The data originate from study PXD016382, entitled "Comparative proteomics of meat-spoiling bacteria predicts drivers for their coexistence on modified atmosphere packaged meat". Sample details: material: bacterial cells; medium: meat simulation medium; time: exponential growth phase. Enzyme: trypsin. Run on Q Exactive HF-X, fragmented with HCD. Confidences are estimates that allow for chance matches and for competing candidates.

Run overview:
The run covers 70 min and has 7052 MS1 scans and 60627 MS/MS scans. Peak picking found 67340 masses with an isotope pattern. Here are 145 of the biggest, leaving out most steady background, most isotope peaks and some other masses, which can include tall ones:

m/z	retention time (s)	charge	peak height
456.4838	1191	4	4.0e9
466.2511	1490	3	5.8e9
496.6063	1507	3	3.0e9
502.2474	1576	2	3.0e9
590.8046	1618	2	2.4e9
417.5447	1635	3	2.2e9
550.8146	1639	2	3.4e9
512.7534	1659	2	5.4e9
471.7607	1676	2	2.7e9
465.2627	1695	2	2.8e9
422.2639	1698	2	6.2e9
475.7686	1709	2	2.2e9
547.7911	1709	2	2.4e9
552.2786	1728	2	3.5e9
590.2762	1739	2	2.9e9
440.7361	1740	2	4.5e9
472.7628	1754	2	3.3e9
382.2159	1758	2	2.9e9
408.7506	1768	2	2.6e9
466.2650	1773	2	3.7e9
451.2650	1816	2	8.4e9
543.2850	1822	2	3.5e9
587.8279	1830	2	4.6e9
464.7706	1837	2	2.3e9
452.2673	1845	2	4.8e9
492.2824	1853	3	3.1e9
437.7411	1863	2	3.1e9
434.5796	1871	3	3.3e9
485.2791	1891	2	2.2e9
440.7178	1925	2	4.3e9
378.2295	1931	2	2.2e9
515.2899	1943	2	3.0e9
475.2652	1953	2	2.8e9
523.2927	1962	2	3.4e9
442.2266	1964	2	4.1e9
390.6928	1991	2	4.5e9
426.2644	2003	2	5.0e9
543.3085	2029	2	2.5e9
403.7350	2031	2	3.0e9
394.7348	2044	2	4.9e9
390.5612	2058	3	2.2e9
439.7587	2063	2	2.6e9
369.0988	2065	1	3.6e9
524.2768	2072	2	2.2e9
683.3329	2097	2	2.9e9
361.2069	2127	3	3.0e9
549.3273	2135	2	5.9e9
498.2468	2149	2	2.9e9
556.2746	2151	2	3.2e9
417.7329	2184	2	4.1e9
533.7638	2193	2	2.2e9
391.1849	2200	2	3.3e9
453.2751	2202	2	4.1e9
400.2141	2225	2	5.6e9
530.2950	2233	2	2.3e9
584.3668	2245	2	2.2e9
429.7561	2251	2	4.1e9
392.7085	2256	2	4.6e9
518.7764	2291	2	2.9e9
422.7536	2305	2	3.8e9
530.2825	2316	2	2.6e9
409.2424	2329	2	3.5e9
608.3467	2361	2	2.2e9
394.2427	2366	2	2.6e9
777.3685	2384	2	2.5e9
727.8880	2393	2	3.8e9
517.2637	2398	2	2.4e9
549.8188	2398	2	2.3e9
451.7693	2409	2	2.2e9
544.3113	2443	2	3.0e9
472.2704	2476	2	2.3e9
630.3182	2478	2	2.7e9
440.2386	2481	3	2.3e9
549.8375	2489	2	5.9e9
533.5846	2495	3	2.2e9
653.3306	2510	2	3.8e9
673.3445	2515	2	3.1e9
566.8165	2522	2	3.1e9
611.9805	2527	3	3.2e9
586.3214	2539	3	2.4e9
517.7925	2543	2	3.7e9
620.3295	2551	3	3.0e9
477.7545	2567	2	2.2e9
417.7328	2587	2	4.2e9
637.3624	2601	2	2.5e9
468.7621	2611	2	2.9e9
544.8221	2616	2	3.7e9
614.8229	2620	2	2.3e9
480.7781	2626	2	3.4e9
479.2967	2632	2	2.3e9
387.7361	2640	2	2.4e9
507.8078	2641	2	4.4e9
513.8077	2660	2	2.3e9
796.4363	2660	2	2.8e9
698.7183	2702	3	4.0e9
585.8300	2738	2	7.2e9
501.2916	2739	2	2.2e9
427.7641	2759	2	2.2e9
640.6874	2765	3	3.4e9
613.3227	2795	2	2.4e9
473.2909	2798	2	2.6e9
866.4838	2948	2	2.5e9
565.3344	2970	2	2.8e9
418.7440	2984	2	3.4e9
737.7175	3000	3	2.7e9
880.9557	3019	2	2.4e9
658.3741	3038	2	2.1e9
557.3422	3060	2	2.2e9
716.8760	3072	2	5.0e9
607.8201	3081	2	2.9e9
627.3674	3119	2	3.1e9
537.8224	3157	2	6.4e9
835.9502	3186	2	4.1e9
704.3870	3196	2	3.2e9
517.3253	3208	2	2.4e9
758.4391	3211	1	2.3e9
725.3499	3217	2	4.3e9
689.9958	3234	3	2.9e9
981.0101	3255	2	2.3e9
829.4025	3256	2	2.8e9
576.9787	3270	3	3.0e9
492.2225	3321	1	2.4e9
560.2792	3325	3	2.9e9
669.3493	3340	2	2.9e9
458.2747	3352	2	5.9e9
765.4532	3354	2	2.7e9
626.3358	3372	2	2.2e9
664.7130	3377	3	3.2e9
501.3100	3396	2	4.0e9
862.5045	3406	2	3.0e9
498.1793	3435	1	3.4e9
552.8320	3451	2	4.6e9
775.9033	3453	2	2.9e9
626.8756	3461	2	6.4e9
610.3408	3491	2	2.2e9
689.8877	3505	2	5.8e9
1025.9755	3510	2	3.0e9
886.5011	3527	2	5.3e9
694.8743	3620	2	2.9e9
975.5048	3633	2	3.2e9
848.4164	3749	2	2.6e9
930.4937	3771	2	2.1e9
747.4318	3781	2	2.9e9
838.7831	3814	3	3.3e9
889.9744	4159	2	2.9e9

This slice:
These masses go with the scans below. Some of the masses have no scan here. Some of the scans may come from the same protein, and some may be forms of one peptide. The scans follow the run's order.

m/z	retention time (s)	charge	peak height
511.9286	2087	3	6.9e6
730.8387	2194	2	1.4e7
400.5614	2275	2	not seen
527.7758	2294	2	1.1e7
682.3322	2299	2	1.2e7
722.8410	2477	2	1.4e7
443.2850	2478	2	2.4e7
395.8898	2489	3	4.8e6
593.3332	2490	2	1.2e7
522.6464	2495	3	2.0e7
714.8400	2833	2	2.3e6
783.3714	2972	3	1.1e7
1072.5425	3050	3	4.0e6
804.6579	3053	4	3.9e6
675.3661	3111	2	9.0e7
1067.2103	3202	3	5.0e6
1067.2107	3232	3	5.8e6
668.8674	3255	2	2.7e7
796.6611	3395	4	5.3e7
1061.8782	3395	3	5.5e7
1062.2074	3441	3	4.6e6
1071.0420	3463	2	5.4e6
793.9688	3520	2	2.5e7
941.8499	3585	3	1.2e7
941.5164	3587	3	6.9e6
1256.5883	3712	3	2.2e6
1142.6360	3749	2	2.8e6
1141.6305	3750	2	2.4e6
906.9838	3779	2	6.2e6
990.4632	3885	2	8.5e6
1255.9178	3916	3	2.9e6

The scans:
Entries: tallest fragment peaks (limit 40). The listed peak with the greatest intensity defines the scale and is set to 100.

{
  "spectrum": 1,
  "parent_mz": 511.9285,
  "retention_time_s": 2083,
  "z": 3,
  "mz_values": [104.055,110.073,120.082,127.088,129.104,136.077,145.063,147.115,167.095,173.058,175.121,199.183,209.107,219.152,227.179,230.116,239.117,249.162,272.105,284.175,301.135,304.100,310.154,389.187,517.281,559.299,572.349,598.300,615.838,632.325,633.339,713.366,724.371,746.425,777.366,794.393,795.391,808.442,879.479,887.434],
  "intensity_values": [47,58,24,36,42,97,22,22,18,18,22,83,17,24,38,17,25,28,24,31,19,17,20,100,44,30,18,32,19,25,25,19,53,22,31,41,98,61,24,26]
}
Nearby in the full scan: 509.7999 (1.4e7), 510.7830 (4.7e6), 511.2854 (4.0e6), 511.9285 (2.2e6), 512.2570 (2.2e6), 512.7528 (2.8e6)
Candidate: N(deam)GMITHAPLAQDHK (prob. 0.95)
From: Phosphoribosylamine--glycine ligase (purD, A0AB35FZ96)
Peak identities:
m/z 104.055: imm(M)
m/z 110.073: imm(H)
m/z 129.104: y1-H2O
m/z 145.063: a2
m/z 147.115: y1
m/z 173.058: b2
m/z 284.175: y2
m/z 304.100: b3
m/z 310.154: internal THA
m/z 559.299: y10 2+
m/z 598.300: y5
m/z 615.838: y11 2+
m/z 808.442: y7
m/z 879.479: y8

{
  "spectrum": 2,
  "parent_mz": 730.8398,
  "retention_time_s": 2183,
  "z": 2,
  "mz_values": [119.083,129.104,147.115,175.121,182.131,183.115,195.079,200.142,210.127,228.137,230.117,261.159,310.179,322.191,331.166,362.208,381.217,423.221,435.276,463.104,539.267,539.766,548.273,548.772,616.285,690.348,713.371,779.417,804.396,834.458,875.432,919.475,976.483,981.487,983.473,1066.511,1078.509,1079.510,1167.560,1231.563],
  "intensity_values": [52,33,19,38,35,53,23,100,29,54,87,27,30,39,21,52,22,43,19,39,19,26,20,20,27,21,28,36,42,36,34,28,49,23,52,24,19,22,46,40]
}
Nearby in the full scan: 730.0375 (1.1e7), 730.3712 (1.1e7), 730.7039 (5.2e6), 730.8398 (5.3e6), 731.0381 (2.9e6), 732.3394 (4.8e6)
Candidate: TQTM(ox)GM(ox)SEQIFR (prob. 0.99)
From: Transcription termination/antitermination protein NusG (nusG, A0AB35G191)
Peak identities:
m/z 175.121: y1
m/z 230.117: b2
m/z 322.191: y2
m/z 331.166: b3
m/z 435.276: y3
m/z 616.285: y10 2+
m/z 779.417: y6
m/z 919.475: y8-CH4SO
m/z 983.473: y8
m/z 1066.511: y9-CH4SO
m/z 1167.560: y10-CH4SO
m/z 1231.563: y10

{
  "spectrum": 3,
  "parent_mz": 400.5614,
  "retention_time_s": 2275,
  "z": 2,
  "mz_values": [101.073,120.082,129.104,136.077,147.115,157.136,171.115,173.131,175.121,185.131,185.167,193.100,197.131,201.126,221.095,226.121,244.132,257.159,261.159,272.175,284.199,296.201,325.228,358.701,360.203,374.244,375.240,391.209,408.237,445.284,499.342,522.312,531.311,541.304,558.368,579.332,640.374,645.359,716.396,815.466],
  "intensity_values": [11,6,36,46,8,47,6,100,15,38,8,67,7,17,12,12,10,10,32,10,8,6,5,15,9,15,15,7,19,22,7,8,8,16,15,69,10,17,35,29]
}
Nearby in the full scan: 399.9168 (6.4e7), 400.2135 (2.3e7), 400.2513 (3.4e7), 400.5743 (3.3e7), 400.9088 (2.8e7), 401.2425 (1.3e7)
Candidate: no confident match

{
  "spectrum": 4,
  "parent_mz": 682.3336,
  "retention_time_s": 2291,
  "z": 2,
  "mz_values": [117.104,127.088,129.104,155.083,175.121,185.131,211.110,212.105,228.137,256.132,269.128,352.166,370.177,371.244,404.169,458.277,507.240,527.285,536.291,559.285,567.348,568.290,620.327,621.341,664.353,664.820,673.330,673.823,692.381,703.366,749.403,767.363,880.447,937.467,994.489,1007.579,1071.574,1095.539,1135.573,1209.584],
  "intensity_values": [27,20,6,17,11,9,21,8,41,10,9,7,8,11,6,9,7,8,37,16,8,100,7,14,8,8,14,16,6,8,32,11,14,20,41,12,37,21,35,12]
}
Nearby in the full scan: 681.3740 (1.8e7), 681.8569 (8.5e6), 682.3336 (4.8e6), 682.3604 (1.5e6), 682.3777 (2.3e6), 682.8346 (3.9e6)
Candidate: GPNTGGMGAYSPVR (prob. 0.99)
From: Phosphoribosylamine--glycine ligase (purD, A0AB35FZ96)
Peak identities:
m/z 127.088: a2
m/z 155.083: b2
m/z 175.121: y1
m/z 269.128: b3
m/z 352.166: b4-H2O
m/z 370.177: b4
m/z 371.244: y3
m/z 458.277: y4
m/z 621.341: y5
m/z 673.330: prec-H2O 2+
m/z 673.823: prec-NH3 2+
m/z 692.381: y6
m/z 749.403: y7
m/z 880.447: y8
m/z 937.467: y9
m/z 994.489: y10
m/z 1095.539: y11
m/z 1209.584: y12
Likely also present: VQPGTIM(ox)LNM(ox)AR/2 at m/z 681.86, with b2 228.137, y4 507.240, y5 620.327, y6 767.363, y10 1135.573

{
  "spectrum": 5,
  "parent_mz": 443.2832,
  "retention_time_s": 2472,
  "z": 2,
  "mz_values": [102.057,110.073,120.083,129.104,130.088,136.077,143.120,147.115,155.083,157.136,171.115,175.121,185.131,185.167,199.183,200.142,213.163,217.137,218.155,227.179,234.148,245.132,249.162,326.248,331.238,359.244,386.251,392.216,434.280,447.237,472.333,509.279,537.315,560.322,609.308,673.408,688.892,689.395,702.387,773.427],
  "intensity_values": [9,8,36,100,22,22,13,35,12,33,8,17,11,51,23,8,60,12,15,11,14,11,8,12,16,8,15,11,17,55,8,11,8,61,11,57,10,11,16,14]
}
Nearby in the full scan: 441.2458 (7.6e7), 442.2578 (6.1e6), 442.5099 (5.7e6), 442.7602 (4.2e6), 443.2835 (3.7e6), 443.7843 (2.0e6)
Candidate: VLIIGSGAR (prob. 0.99)
From: Phosphoribosylamine--glycine ligase (purD, A0AB35FZ96)
Peak identities:
m/z 175.121: y1
m/z 185.167: a2
m/z 213.163: b2
m/z 326.248: b3
m/z 434.280: prec-H2O 2+
m/z 447.237: y5
m/z 560.322: y6
m/z 673.408: y7

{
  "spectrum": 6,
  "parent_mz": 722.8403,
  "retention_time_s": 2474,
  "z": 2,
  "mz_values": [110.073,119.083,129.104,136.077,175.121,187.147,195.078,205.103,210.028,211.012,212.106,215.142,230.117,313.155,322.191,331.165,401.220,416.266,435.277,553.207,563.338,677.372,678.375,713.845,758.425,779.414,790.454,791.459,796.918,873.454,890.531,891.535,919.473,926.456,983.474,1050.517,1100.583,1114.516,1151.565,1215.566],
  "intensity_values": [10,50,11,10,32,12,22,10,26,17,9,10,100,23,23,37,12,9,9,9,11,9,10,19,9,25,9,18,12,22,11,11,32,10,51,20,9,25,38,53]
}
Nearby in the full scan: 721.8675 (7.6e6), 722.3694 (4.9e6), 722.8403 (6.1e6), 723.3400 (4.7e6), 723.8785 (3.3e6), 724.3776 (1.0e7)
Compared with scan 2, the neutral mass is about 16.00 Da lighter. Shared peaks include scan 2's b2, b3, y1, y2, y3, y6 and y8. Moved by the same mass: that scan's y10 to 1215.566.
Candidate: TQTMGM(ox)SEQIFR (prob. 0.99)
From: Transcription termination/antitermination protein NusG (nusG, A0AB35G191)
Peak identities:
m/z 175.121: y1
m/z 212.106: b2-H2O
m/z 230.117: b2
m/z 313.155: b3-H2O
m/z 322.191: y2
m/z 331.165: b3
m/z 435.277: y3
m/z 563.338: y4
m/z 779.414: y6
m/z 919.473: y8-CH4SO
m/z 926.456: y7
m/z 983.474: y8
m/z 1050.517: y9-CH4SO
m/z 1114.516: y9
m/z 1151.565: y10-CH4SO
m/z 1215.566: y10
Likely also present: DENGHVIYLPER/2 at m/z 721.37, with y3 401.220, b5 553.207, y5 677.372, y6 790.454

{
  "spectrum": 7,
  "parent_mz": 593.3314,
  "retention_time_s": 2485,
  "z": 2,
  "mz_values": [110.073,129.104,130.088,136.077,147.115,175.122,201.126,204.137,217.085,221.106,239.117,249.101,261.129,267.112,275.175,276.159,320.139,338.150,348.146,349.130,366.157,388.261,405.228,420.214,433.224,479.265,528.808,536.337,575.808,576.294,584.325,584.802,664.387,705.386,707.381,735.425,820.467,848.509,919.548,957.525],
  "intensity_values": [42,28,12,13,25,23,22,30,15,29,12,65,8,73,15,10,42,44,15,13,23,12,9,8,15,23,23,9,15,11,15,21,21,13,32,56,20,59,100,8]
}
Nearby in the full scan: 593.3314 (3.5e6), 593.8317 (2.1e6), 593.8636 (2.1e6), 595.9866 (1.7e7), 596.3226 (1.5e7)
Candidate: EHALAQTFLR (prob. 0.99)
From: Phosphoribosylamine--glycine ligase (purD, A0AB35FZ96)
Peak identities:
m/z 110.073: imm(H)
m/z 175.122: y1
m/z 239.117: a2
m/z 249.101: b2-H2O
m/z 267.112: b2
m/z 320.139: b3-H2O
m/z 338.150: b3
m/z 433.224: b4-H2O
m/z 528.808: y9 2+
m/z 584.325: prec-H2O 2+
m/z 664.387: y5
m/z 735.425: y6
m/z 848.509: y7
m/z 919.548: y8

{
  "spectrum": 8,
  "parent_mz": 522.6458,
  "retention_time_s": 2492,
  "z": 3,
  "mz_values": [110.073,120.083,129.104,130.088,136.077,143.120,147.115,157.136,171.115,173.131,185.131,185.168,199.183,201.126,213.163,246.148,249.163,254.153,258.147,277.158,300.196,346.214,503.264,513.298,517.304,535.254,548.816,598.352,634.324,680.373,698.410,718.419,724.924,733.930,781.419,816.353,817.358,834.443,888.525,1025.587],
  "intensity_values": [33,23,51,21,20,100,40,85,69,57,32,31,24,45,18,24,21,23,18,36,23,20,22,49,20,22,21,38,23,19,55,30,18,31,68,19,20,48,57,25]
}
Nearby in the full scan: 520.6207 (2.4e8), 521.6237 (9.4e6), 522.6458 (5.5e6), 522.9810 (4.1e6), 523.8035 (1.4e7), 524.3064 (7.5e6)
Candidate: VATVVAHGISATLAQK (prob. 0.99)
From: Phosphoribosylamine--glycine ligase (purD, A0AB35FZ96)
Peak identities:
m/z 110.073: imm(H)
m/z 129.104: y1-H2O
m/z 130.088: y1-NH3
m/z 143.120: a2
m/z 147.115: y1
m/z 157.136: internal LA-CO
m/z 171.115: b2
m/z 173.131: internal TV-CO
m/z 185.131: internal LA
m/z 201.126: internal TV
m/z 254.153: b3-H2O
m/z 258.147: y2-NH3
m/z 300.196: internal TVV
m/z 346.214: y3
m/z 513.298: y10 2+
m/z 548.816: y11 2+
m/z 598.352: y12 2+
m/z 698.410: y14 2+
m/z 718.419: y7
m/z 724.924: y15-H2O 2+
m/z 733.930: y15 2+
m/z 888.525: y9
m/z 1025.587: y10

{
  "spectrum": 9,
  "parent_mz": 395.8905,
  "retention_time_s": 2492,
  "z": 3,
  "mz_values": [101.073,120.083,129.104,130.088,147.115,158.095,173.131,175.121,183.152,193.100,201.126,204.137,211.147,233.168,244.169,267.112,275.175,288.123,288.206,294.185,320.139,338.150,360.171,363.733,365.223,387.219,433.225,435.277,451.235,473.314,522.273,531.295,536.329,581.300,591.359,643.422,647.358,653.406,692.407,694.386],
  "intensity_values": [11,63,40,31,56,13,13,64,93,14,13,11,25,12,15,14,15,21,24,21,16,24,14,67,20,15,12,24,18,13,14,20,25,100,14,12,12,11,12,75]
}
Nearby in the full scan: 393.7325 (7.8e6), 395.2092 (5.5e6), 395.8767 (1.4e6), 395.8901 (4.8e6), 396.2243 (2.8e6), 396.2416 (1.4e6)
Same neutral mass as scan 7, at another charge and at about the same time. Recurring here: that scan's b2, b3 and y1.
Candidate: EHALAQTFLR (prob. 0.99)
From: Phosphoribosylamine--glycine ligase (purD, A0AB35FZ96)
Peak identities:
m/z 101.073: imm(Q)
m/z 120.083: imm(F)
m/z 158.095: y1-NH3
m/z 175.121: y1
m/z 267.112: b2
m/z 288.206: y2
m/z 320.139: b3-H2O
m/z 338.150: b3
m/z 433.225: b4-H2O
m/z 435.277: y3
m/z 451.235: b4
m/z 522.273: b5
m/z 536.329: y4
m/z 647.358: y5-NH3

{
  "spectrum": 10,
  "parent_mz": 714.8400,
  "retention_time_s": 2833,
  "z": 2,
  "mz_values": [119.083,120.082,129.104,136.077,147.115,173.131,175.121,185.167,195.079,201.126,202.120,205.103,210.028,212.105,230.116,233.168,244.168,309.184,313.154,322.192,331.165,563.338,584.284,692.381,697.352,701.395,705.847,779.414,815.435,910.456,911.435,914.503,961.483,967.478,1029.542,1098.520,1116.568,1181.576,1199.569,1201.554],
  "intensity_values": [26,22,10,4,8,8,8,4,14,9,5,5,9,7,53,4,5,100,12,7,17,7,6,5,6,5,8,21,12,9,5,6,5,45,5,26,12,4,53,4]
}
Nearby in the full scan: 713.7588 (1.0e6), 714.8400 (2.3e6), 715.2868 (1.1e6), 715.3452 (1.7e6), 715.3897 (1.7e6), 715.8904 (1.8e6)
Relative to scan 6, this peptide measures about 16.00 Da lighter. Shared peaks include scan 6's b2, b3, y1, y2, y4 and y6. Moved by the same mass: that scan's y7 to 910.456, y8 to 967.478, y9 to 1098.520, y10 to 1199.569.
Candidate: TQTMGMSEQIFR (prob. 0.99)
From: Transcription termination/antitermination protein NusG (nusG, A0AB35G191)
Peak identities:
m/z 120.082: imm(F)
m/z 175.121: y1
m/z 202.120: a2
m/z 212.105: b2-H2O
m/z 230.116: b2
m/z 313.154: b3-H2O
m/z 322.192: y2
m/z 331.165: b3
m/z 563.338: y4
m/z 692.381: y5
m/z 779.414: y6
m/z 910.456: y7
m/z 967.478: y8
m/z 1098.520: y9
m/z 1199.569: y10

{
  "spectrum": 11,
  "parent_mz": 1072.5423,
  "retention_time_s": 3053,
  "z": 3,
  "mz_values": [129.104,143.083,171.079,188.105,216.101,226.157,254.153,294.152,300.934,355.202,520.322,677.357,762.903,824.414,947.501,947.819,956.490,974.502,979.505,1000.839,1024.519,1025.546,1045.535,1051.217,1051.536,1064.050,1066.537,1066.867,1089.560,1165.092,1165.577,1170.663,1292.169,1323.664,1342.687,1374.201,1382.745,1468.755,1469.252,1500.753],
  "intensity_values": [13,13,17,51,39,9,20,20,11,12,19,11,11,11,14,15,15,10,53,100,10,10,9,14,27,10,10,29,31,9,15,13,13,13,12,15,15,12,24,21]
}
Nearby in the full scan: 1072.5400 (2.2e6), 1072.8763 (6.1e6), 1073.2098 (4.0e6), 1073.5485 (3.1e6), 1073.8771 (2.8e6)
Candidate: NTPGVTGFLGSHGAGSKPNSLM(ox)PEEVDLLM(ox)K (prob. 0.60); alternatively other (prob. 0.40)
From: Transcription termination/antitermination protein NusG (nusG, A0AB35G191), if the peptide is right
Peak identities:
m/z 129.104: y1-H2O
m/z 188.105: a2
m/z 216.101: b2
m/z 254.153: internal PGV
m/z 294.152: y2
m/z 355.202: internal TPGV
m/z 520.322: y4
m/z 824.414: y14 2+
m/z 974.502: y8-H2O
m/z 1000.839: y29 3+
m/z 1024.519: y19 2+
m/z 1066.537: prec-H2O 3+
m/z 1066.867: prec-NH3 3+
m/z 1089.560: y9
m/z 1323.664: y25 2+
m/z 1374.201: y26 2+
m/z 1468.755: y29-CH4SO 2+
m/z 1469.252: y29-CH4SO 2+ M+1
m/z 1500.753: y29 2+

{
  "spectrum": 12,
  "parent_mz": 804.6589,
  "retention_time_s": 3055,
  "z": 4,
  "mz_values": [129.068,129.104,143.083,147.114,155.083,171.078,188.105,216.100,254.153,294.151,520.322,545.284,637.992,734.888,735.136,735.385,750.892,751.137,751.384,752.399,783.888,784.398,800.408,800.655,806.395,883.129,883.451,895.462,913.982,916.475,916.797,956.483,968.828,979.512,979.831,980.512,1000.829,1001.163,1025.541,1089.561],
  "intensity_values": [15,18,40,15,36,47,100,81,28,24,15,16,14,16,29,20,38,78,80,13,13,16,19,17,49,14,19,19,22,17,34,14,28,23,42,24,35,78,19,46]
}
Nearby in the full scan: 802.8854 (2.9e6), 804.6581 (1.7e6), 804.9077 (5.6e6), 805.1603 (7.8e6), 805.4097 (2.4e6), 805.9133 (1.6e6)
Candidate: NTPGVTGFLGSHGAGSKPNSLM(ox)PEEVDLLM(ox)K (prob. 0.60); alternatively other (prob. 0.40)
From: Transcription termination/antitermination protein NusG (nusG, A0AB35G191), if the peptide is right
Peak identities:
m/z 129.104: y1-H2O
m/z 147.114: y1
m/z 188.105: a2
m/z 216.100: b2
m/z 254.153: internal PGV
m/z 294.151: y2
m/z 520.322: y4
m/z 545.284: y9 2+
m/z 1089.561: y9

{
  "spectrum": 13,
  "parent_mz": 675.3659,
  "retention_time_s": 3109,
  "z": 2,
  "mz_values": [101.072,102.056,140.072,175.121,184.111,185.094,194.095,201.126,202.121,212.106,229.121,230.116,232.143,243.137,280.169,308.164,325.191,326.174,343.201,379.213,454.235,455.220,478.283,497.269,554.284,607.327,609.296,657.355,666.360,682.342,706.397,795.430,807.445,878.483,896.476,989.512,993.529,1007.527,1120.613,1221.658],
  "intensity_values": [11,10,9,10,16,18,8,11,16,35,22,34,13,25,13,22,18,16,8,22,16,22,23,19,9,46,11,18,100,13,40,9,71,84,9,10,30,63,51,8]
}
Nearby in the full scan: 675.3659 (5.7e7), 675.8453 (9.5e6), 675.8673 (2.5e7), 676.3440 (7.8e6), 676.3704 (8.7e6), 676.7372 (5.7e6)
Candidate: QTLEATVEVFGR (prob. 0.99)
From: Transcription termination/antitermination protein NusG (nusG, A0AB35G191)
Peak identities:
m/z 101.072: a1
m/z 102.056: imm(E)
m/z 175.121: y1
m/z 201.126: internal TV
m/z 202.121: a2
m/z 212.106: b2-H2O
m/z 229.121: internal VE
m/z 230.116: b2
m/z 232.143: y2
m/z 243.137: internal LE
m/z 325.191: b3-H2O
m/z 326.174: b3-NH3
m/z 343.201: b3
m/z 379.213: y3
m/z 454.235: b4-H2O
m/z 455.220: b4-NH3
m/z 478.283: y4
m/z 607.327: y5
m/z 666.360: prec-H2O 2+
m/z 706.397: y6
m/z 807.445: y7
m/z 878.483: y8
m/z 989.512: y9-H2O
m/z 1007.527: y9
m/z 1120.613: y10
m/z 1221.658: y11

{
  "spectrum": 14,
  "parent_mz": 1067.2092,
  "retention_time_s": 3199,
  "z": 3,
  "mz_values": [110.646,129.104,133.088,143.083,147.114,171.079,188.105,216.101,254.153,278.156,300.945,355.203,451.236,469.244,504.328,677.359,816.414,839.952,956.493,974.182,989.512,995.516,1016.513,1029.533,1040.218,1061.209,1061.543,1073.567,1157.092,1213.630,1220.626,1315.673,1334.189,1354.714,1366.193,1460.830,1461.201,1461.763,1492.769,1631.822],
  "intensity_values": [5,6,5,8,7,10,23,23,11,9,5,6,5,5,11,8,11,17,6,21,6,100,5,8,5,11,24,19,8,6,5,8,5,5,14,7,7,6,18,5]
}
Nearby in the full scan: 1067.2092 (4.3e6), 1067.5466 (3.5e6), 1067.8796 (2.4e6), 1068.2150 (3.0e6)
Candidate: NTPGVTGFLGSHGAGSKPNSLM(ox)PEEVDLLMK (prob. 0.90)
From: Transcription termination/antitermination protein NusG (nusG, A0AB35G191)
Peak identities:
m/z 129.104: y1-H2O
m/z 147.114: y1
m/z 188.105: a2
m/z 216.101: b2
m/z 254.153: internal PGV
m/z 278.156: y2
m/z 355.203: internal TPGV
m/z 451.236: b5-H2O
m/z 469.244: b5
m/z 504.328: y4
m/z 816.414: y14 2+
m/z 995.516: y29 3+
m/z 1016.513: y19 2+
m/z 1061.209: prec-H2O 3+
m/z 1061.543: prec-NH3 3+
m/z 1073.567: y9
m/z 1213.630: y23 2+
m/z 1315.673: y25 2+
m/z 1334.189: y26-CH4SO 2+
m/z 1366.193: y26 2+
m/z 1492.769: y29 2+
m/z 1631.822: y14

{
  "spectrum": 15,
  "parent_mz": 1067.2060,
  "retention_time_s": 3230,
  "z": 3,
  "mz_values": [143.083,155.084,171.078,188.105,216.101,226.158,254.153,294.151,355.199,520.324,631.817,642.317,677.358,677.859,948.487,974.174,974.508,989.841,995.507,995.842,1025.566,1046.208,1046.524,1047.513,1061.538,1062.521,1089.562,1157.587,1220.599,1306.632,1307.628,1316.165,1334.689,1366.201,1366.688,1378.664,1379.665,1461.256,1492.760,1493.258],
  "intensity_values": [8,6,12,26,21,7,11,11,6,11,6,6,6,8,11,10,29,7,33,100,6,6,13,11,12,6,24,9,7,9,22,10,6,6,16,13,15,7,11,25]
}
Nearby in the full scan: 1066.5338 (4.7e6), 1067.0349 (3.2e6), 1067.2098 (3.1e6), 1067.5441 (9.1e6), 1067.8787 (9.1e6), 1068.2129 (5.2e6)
Same precursor as scan 14. A modification may sit on another residue here, which would move the fragments between the two sites. Shared peaks include scan 14's b2, y26 2+, y29 2+ and y29 3+.
Candidate: NTPGVTGFLGSHGAGSKPNSLMPEEVDLLM(ox)K (prob. 0.60); alternatively other (prob. 0.40)
From: Transcription termination/antitermination protein NusG (nusG, A0AB35G191), if the peptide is right
Peak identities:
m/z 188.105: a2
m/z 216.101: b2
m/z 254.153: internal PGV
m/z 294.151: y2
m/z 355.199: internal TPGV
m/z 520.324: y4
m/z 974.508: y8-H2O
m/z 995.507: y29 3+
m/z 995.842: y29 3+ M+1
m/z 1025.566: y9-CH4SO
m/z 1047.513: b22-NH3 2+
m/z 1061.538: prec-NH3 3+
m/z 1089.562: y9
m/z 1220.599: y10
m/z 1366.201: y26 2+
m/z 1492.760: y29 2+
m/z 1493.258: y29 2+ M+1

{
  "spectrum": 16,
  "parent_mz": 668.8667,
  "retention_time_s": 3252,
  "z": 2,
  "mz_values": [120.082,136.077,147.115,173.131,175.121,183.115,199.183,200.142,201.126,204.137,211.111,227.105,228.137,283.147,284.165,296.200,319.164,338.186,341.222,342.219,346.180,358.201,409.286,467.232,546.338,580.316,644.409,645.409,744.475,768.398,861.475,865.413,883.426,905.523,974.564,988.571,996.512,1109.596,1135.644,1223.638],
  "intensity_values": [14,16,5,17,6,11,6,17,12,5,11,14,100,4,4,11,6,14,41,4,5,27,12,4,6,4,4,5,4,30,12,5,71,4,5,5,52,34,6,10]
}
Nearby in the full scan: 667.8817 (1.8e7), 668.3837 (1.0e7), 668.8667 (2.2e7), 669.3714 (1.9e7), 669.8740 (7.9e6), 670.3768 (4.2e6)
Candidate: INLLDTSLEYR (prob. 0.99)
From: Phosphoribosylamine--glycine ligase (purD, A0AB35FZ96)
Peak identities:
m/z 136.077: imm(Y)
m/z 173.131: internal SL-CO
m/z 175.121: y1
m/z 183.115: internal SL-H2O
m/z 200.142: a2
m/z 201.126: internal SL
m/z 211.111: b2-NH3
m/z 228.137: b2
m/z 338.186: y2
m/z 341.222: b3
m/z 467.232: y3
m/z 580.316: y4
m/z 768.398: y6
m/z 865.413: y7-H2O
m/z 883.426: y7
m/z 996.512: y8
m/z 1109.596: y9
m/z 1223.638: y10

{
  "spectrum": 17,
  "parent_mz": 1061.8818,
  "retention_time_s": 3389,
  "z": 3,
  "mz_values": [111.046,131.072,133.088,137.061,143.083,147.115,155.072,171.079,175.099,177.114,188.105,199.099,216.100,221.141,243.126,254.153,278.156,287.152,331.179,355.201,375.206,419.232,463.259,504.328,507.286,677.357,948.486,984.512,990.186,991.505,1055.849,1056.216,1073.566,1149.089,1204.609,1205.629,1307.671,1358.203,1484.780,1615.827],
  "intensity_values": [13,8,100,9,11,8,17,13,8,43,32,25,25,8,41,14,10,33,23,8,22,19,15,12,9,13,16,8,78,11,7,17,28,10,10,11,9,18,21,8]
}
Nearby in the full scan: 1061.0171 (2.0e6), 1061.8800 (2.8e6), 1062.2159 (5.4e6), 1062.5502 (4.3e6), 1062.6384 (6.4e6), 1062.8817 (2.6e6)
Against scan 14, the neutral mass is about 15.98 Da lighter. The peaks in common include scan 14's b2, y1, y2, y4 and y9. Shifted by that mass, divided by the ion's charge: scan 14's y14 to 1615.827, y23 2+ to 1205.629, y25 2+ to 1307.671, y26 2+ to 1358.203, y29 2+ to 1484.780.
Candidate: NTPGVTGFLGSHGAGSKPNSLMPEEVDLLMK (prob. 0.90)
From: Transcription termination/antitermination protein NusG (nusG, A0AB35G191)
Peak identities:
m/z 147.115: y1
m/z 188.105: a2
m/z 216.100: b2
m/z 254.153: internal PGV
m/z 278.156: y2
m/z 355.201: internal TPGV
m/z 375.206: internal GFLG
m/z 419.232: internal TGFL
m/z 504.328: y4
m/z 990.186: y29 3+
m/z 1073.566: y9
m/z 1149.089: y22 2+
m/z 1204.609: y10
m/z 1205.629: y23 2+
m/z 1307.671: y25 2+
m/z 1358.203: y26 2+
m/z 1484.780: y29 2+
m/z 1615.827: y14

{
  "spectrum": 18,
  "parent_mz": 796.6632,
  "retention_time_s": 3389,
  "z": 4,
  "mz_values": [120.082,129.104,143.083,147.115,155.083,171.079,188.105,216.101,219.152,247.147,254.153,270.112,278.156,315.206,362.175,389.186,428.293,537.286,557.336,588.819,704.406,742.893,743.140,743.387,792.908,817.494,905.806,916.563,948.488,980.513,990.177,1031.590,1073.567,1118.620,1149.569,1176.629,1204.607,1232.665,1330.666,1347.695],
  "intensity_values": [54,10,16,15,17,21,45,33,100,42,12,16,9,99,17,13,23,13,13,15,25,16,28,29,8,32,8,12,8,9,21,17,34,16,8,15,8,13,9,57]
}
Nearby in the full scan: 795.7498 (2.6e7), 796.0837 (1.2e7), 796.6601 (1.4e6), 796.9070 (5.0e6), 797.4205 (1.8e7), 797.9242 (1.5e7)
The same neutral mass as scan 17, in a different charge state and at about the same time. Shared peaks include scan 17's b2, y1, y2, y9, y10 and y29 3+.
Candidate: NTPGVTGFLGSHGAGSKPNSLMPEEVDLLMK (prob. 0.60); alternatively other (prob. 0.40)
From: Transcription termination/antitermination protein NusG (nusG, A0AB35G191), if the peptide is right
Peak identities:
m/z 120.082: imm(F)
m/z 129.104: y1-H2O
m/z 147.115: y1
m/z 188.105: a2
m/z 216.101: b2
m/z 254.153: internal PGV
m/z 278.156: y2
m/z 537.286: y9 2+
m/z 905.806: y26 3+
m/z 990.177: y29 3+
m/z 1073.567: y9
m/z 1204.607: y10
Likely also present: FVDNSDVLFEIPAK/2 at m/z 797.42, with b2 247.147, y3 315.206, b3 362.175, y4 428.293, y5 557.336, y6 704.406, y7 817.494, y8 916.563, y9 1031.590, y10 1118.620, y11 1232.665, y12 1347.695

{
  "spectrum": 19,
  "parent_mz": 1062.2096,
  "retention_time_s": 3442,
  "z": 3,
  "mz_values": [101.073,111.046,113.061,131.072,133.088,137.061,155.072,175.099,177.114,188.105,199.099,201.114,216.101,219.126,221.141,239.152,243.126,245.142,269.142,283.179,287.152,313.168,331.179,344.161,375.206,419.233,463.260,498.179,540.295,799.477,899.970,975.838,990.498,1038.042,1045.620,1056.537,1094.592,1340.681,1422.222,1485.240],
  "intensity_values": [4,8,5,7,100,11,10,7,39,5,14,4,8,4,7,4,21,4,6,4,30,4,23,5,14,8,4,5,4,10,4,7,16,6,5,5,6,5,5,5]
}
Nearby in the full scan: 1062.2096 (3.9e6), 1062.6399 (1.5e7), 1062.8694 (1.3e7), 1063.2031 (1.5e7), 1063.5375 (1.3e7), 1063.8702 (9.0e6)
Candidate: not identified

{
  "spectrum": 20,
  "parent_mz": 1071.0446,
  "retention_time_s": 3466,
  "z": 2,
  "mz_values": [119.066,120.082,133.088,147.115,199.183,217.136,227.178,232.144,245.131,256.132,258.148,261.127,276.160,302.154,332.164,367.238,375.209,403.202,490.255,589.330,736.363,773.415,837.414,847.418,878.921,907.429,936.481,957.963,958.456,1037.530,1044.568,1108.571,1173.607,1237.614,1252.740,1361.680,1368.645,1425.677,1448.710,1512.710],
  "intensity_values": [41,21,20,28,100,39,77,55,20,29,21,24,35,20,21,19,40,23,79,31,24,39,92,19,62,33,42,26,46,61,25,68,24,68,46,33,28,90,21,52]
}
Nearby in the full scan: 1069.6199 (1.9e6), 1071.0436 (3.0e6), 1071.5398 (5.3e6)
Candidate: IITGPFSGMEATVTM(ox)VDVEK (prob. 0.99)
From: Transcription termination/antitermination protein NusG (nusG, A0AB35G191)
Peak identities:
m/z 120.082: imm(F)
m/z 147.115: y1
m/z 199.183: a2
m/z 217.136: internal PF-CO
m/z 227.178: b2
m/z 245.131: internal PF
m/z 256.132: internal TGP
m/z 258.148: y2-H2O
m/z 276.160: y2
m/z 302.154: internal GPF
m/z 332.164: internal PFS
m/z 367.238: b4-H2O
m/z 403.202: internal TGPF
m/z 490.255: y4
m/z 589.330: y5
m/z 736.363: y6
m/z 773.415: y7-CH4SO
m/z 837.414: y7
m/z 878.921: y16 2+
m/z 907.429: y17 2+
m/z 936.481: y8
m/z 957.963: y18 2+
m/z 1037.530: y9
m/z 1044.568: y10-CH4SO
m/z 1108.571: y10
m/z 1173.607: y11-CH4SO
m/z 1237.614: y11
m/z 1361.680: y13-CH4SO
m/z 1368.645: y12
m/z 1425.677: y13
m/z 1448.710: y14-CH4SO
m/z 1512.710: y14

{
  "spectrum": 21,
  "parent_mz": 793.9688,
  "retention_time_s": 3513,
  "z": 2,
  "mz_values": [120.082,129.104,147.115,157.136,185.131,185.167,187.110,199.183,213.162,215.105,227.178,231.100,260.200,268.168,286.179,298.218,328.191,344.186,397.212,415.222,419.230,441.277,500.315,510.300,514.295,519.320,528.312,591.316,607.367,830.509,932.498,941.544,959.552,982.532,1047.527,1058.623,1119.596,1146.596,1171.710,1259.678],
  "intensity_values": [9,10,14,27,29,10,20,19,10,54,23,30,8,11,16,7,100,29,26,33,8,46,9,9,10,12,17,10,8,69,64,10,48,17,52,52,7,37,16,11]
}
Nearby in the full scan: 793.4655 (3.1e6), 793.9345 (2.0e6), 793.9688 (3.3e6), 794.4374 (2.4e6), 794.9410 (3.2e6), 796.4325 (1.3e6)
Candidate: AITELVEPTISALTK as its M+1 isotope (prob. 0.98)
From: Phosphoribosylamine--glycine ligase (purD, A0AB35FZ96)
Peak identities:
m/z 129.104: y1-H2O
m/z 147.115: y1
m/z 157.136: a2
m/z 185.131: b2
m/z 268.168: b3-H2O
m/z 286.179: b3
m/z 344.186: internal ITE
m/z 397.212: b4-H2O
m/z 415.222: b4
m/z 500.315: a5
m/z 510.300: b5-H2O
m/z 519.320: y5
m/z 528.312: b5
m/z 830.509: y8
m/z 941.544: y9-H2O
m/z 959.552: y9
m/z 1058.623: y10
m/z 1171.710: y11

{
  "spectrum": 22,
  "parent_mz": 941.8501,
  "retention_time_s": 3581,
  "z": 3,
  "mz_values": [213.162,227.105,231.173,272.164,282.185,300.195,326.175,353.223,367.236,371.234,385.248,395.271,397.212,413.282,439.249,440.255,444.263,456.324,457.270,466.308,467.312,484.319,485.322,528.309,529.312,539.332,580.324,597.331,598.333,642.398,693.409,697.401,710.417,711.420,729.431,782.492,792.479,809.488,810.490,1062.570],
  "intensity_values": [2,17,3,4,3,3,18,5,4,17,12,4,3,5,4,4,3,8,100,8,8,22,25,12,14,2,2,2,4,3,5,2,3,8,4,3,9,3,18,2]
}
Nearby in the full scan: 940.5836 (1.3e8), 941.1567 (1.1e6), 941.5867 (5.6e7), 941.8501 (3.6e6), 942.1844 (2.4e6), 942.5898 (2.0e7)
Candidate: GVTILTNPIAANTYLTDLYTKDPATR as its M+1 isotope (prob. 0.30); alternatively other (prob. 0.70)
From: Phosphoribosylamine--glycine ligase (purD, A0AB35FZ96), if the peptide is right
Peak identities:
m/z 353.223: b4-H2O
m/z 371.234: b4
m/z 444.263: y4
m/z 466.308: b5-H2O
m/z 484.319: b5
m/z 1062.570: y19 2+

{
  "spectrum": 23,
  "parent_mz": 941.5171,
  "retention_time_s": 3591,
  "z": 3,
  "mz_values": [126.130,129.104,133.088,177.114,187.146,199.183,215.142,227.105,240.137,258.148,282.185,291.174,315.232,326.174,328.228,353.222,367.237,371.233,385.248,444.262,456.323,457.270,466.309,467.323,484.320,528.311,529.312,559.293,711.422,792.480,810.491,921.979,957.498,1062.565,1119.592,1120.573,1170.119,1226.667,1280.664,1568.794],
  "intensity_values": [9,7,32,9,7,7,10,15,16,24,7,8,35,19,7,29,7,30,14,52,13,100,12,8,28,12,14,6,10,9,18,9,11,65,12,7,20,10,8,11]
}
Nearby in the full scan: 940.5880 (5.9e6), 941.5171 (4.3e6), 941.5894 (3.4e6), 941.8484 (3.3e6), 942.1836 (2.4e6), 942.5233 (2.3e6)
Candidate: GVTILTNPIAANTYLTDLYTKDPATR (prob. 0.90)
From: Phosphoribosylamine--glycine ligase (purD, A0AB35FZ96)
Peak identities:
m/z 129.104: a2
m/z 187.146: internal TI-CO
m/z 215.142: internal TI
m/z 240.137: b3-H2O
m/z 258.148: b3
m/z 282.185: internal PIA
m/z 328.228: internal TIL
m/z 353.222: b4-H2O
m/z 371.233: b4
m/z 444.262: y4
m/z 456.323: a5
m/z 466.309: b5-H2O
m/z 484.320: b5
m/z 559.293: y5
m/z 921.979: y16 2+
m/z 957.498: y17 2+
m/z 1062.565: y19 2+
m/z 1119.592: y20 2+
m/z 1170.119: y21 2+
m/z 1226.667: y22 2+
m/z 1280.664: y11

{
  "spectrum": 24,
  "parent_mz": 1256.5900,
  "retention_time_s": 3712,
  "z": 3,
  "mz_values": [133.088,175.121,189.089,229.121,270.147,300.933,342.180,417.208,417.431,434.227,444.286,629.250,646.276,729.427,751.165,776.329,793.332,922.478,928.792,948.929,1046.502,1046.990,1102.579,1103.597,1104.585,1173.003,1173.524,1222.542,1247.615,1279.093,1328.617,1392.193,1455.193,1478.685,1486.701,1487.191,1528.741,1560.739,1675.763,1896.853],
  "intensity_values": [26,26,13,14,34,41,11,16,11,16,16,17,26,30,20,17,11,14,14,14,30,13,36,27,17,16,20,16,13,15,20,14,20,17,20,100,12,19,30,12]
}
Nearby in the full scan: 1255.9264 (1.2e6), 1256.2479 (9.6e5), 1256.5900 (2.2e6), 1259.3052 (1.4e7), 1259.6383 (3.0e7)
Candidate: TSVENDFPGYVLVEM(ox)ATPHDYN(deam)MTDEAWYVVR as its M+2 isotope (prob. 0.90)
From: Transcription termination/antitermination protein NusG (nusG, A0AB35G191)
Peak identities:
m/z 175.121: y1
m/z 189.089: b2
m/z 229.121: internal VE
m/z 270.147: b3-H2O
m/z 417.208: b4
m/z 629.250: b6-NH3
m/z 646.276: b6
m/z 776.329: b7-NH3
m/z 793.332: b7
m/z 922.478: y7
m/z 948.929: y15 2+
m/z 1173.003: y19 2+
m/z 1222.542: y20 2+
m/z 1279.093: y21 2+
m/z 1328.617: y22 2+
m/z 1455.193: y25-CH4SO 2+
m/z 1478.685: y25-NH3 2+
m/z 1487.191: y25 2+
m/z 1560.739: y26 2+
m/z 1896.853: y15

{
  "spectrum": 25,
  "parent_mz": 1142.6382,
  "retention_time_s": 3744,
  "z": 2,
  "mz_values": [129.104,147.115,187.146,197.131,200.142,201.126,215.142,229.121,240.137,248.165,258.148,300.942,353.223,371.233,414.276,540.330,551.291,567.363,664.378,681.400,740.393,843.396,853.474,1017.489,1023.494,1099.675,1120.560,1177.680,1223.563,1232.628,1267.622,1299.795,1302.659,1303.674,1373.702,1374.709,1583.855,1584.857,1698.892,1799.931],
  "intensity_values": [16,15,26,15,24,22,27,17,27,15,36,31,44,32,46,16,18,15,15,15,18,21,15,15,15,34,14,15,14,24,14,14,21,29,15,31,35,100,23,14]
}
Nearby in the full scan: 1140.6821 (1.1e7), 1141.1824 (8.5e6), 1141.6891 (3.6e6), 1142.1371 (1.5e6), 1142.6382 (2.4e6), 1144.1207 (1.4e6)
Candidate: GVTILTDPIVASTYLTDLYTK (prob. 0.90)
From: a variant or close relative of Phosphoribosylamine--glycine ligase (purD, A0AB35FZ96)
Peak identities:
m/z 129.104: a2
m/z 147.115: y1
m/z 240.137: b3-H2O
m/z 248.165: y2
m/z 258.148: b3
m/z 353.223: b4-H2O
m/z 371.233: b4
m/z 567.363: b6-H2O
m/z 740.393: y6
m/z 853.474: y7
m/z 1374.709: y12
m/z 1584.857: y14

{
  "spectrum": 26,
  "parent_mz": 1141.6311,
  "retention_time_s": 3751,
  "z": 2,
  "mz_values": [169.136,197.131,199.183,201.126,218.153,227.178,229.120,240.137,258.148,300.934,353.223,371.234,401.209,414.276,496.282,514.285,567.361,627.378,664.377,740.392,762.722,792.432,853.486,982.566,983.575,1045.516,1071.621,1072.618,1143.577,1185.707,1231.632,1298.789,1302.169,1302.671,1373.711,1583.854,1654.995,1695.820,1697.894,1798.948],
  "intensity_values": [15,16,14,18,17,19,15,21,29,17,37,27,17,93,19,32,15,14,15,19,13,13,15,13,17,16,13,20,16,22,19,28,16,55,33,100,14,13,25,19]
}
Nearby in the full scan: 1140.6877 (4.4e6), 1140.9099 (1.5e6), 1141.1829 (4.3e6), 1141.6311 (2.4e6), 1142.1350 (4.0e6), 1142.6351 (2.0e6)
Relative to scan 23, the neutral mass is about 540.28 Da lighter. Recurring here: scan 23's b3 and b4. Moved by the same mass, divided by the ion's charge: that scan's y11 to 740.392 (y6 here), y19 2+ to 792.432 (y14 2+ here).
Candidate: GVTILTNPIAANTYLTDLYTK (prob. 0.90)
From: Phosphoribosylamine--glycine ligase (purD, A0AB35FZ96)
Peak identities:
m/z 199.183: internal IL-CO
m/z 201.126: internal VT
m/z 227.178: internal IL
m/z 229.120: internal DL
m/z 240.137: b3-H2O
m/z 258.148: b3
m/z 353.223: b4-H2O
m/z 371.234: b4
m/z 567.361: b6-H2O
m/z 740.392: y6
m/z 792.432: y14 2+
m/z 1231.632: y10
m/z 1302.671: y11
m/z 1373.711: y12
m/z 1583.854: y14
m/z 1697.894: y15
m/z 1798.948: y16

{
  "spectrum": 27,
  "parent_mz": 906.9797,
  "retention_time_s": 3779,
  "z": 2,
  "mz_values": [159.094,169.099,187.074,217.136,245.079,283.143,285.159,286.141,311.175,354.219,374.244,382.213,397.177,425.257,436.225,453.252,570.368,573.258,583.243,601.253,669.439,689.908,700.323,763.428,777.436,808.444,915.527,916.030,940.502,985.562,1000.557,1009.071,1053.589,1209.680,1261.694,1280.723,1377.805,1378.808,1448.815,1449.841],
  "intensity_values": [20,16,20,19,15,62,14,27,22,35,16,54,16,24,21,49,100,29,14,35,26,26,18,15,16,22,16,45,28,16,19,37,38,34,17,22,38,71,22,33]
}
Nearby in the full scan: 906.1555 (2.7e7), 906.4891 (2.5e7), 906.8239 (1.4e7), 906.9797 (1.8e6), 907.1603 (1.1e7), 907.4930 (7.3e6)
Candidate: EGTPFAGVLYTGVMLTR as its M+1 isotope (prob. 0.85); alternatively other (prob. 0.15)
From: Phosphoribosylamine--glycine ligase (purD, A0AB35FZ96)
Peak identities:
m/z 187.074: b2
m/z 777.436: y7
m/z 940.502: y8
m/z 1053.589: y9
m/z 1209.680: y11
m/z 1280.723: y12

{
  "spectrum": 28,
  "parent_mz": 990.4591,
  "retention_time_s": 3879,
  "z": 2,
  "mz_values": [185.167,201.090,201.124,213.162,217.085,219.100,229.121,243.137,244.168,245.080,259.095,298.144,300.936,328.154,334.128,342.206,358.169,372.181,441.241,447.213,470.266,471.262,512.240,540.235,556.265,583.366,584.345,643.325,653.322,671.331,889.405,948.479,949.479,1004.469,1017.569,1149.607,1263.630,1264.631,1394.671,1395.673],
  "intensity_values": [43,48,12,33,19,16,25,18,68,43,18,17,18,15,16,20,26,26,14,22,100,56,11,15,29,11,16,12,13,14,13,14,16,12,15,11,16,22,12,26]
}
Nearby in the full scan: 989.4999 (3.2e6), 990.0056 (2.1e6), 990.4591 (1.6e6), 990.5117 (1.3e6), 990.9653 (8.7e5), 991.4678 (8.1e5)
Candidate: ETPTELDFADVDTVLDEA (prob. 0.90)
From: Transcription termination/antitermination protein NusG (nusG, A0AB35G191)
Peak identities:
m/z 201.090: y2-H2O
m/z 219.100: y2
m/z 328.154: b3
m/z 334.128: y3
m/z 447.213: y4
m/z 540.235: b5-H2O
m/z 653.322: b6-H2O
m/z 671.331: b6
m/z 1004.469: b9
Likely also present: VIEELMDTVDSYIPEPK/2 at m/z 989.50, with b2 213.162, y2 244.168, b3 342.206, y4 470.266, y8 948.479, y11 1263.630, y12 1394.671

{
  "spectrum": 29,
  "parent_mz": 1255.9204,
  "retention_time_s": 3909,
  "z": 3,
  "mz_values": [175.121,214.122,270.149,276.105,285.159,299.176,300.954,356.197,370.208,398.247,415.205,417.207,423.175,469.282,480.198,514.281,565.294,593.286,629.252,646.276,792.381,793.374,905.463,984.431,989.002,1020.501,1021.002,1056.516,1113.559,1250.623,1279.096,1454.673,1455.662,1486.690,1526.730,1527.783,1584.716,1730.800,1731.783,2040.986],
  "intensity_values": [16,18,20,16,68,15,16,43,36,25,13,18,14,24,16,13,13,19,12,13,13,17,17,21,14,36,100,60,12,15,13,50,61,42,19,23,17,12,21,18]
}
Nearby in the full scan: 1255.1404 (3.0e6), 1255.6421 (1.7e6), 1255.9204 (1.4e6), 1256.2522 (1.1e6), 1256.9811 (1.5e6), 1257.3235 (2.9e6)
Candidate: TSVENDFPGYVLVEMATPHDYNM(ox)TDEAWYVVR as its M+1 isotope (prob. 0.35); alternatively TSVENDFPGYVLVEM(ox)ATPHDYNMTDEAWYVVR as its M+1 isotope (prob. 0.10); alternatively other (prob. 0.55)
The site of the modification is ambiguous.
From: Transcription termination/antitermination protein NusG (nusG, A0AB35G191), if the peptide is right
Peak identities (top candidate):
m/z 175.121: y1
m/z 270.149: b3-H2O
m/z 629.252: b6-NH3
m/z 646.276: b6
m/z 905.463: y7-NH3
m/z 1486.690: y25 2+

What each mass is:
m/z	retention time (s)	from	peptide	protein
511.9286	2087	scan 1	N(deam)GMITHAPLAQDHK	purD
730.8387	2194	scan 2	TQTM(ox)GM(ox)SEQIFR	nusG
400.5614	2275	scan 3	unknown	-
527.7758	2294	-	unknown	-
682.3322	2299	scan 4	GPNTGGMGAYSPVR	purD
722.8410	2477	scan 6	TQTMGM(ox)SEQIFR	nusG
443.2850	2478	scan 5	VLIIGSGAR	purD
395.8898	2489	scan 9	EHALAQTFLR	purD
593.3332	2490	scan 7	EHALAQTFLR	purD
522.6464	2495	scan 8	VATVVAHGISATLAQK	purD
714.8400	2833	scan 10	TQTMGMSEQIFR	nusG
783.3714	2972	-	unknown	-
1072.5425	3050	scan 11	NTPGVTGFLGSHGAGSKPNSLM(ox)PEEVDLLM(ox)K (uncertain)	nusG, if the peptide is right
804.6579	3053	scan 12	NTPGVTGFLGSHGAGSKPNSLM(ox)PEEVDLLM(ox)K (uncertain)	nusG, if the peptide is right
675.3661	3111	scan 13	QTLEATVEVFGR	nusG
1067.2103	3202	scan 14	NTPGVTGFLGSHGAGSKPNSLM(ox)PEEVDLLMK	nusG
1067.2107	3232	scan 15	NTPGVTGFLGSHGAGSKPNSLMPEEVDLLM(ox)K (uncertain)	nusG, if the peptide is right
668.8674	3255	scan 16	INLLDTSLEYR	purD
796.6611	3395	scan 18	NTPGVTGFLGSHGAGSKPNSLMPEEVDLLMK (uncertain)	nusG, if the peptide is right
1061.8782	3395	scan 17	NTPGVTGFLGSHGAGSKPNSLMPEEVDLLMK	nusG
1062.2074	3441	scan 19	unknown	-
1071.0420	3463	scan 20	IITGPFSGMEATVTM(ox)VDVEK	nusG
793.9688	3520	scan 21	AITELVEPTISALTK as its M+1 isotope	purD
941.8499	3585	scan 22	GVTILTNPIAANTYLTDLYTKDPATR as its M+1 isotope (only a guess)	purD, if the peptide is right
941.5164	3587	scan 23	GVTILTNPIAANTYLTDLYTKDPATR	purD
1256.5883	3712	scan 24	TSVENDFPGYVLVEM(ox)ATPHDYN(deam)MTDEAWYVVR as its M+2 isotope	nusG
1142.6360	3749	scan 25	GVTILTDPIVASTYLTDLYTK	a variant or close relative of purD
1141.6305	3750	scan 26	GVTILTNPIAANTYLTDLYTK	purD
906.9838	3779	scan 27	EGTPFAGVLYTGVMLTR as its M+1 isotope	purD
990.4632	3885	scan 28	ETPTELDFADVDTVLDEA	nusG
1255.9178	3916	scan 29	TSVENDFPGYVLVEMATPHDYNM(ox)TDEAWYVVR as its M+1 isotope (only a guess)	nusG, if the peptide is right

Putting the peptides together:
- Scans 1, 4, 5, 7, 8, 9, 16, 21, 23, 25, 26 and 27: 11 peptides of Phosphoribosylamine--glycine ligase (purD, A0AB35FZ96) or of its close relatives. Scan 22 may belong here too.
- Scans 2, 6, 10, 13, 14, 17, 20, 24 and 28: 6 peptides of Transcription termination/antitermination protein NusG (nusG, A0AB35G191). These scans cover residues 48-59, 77-139 and 161-210 of its 210 residues. Scans 11, 12, 15, 18 and 29 may belong here too.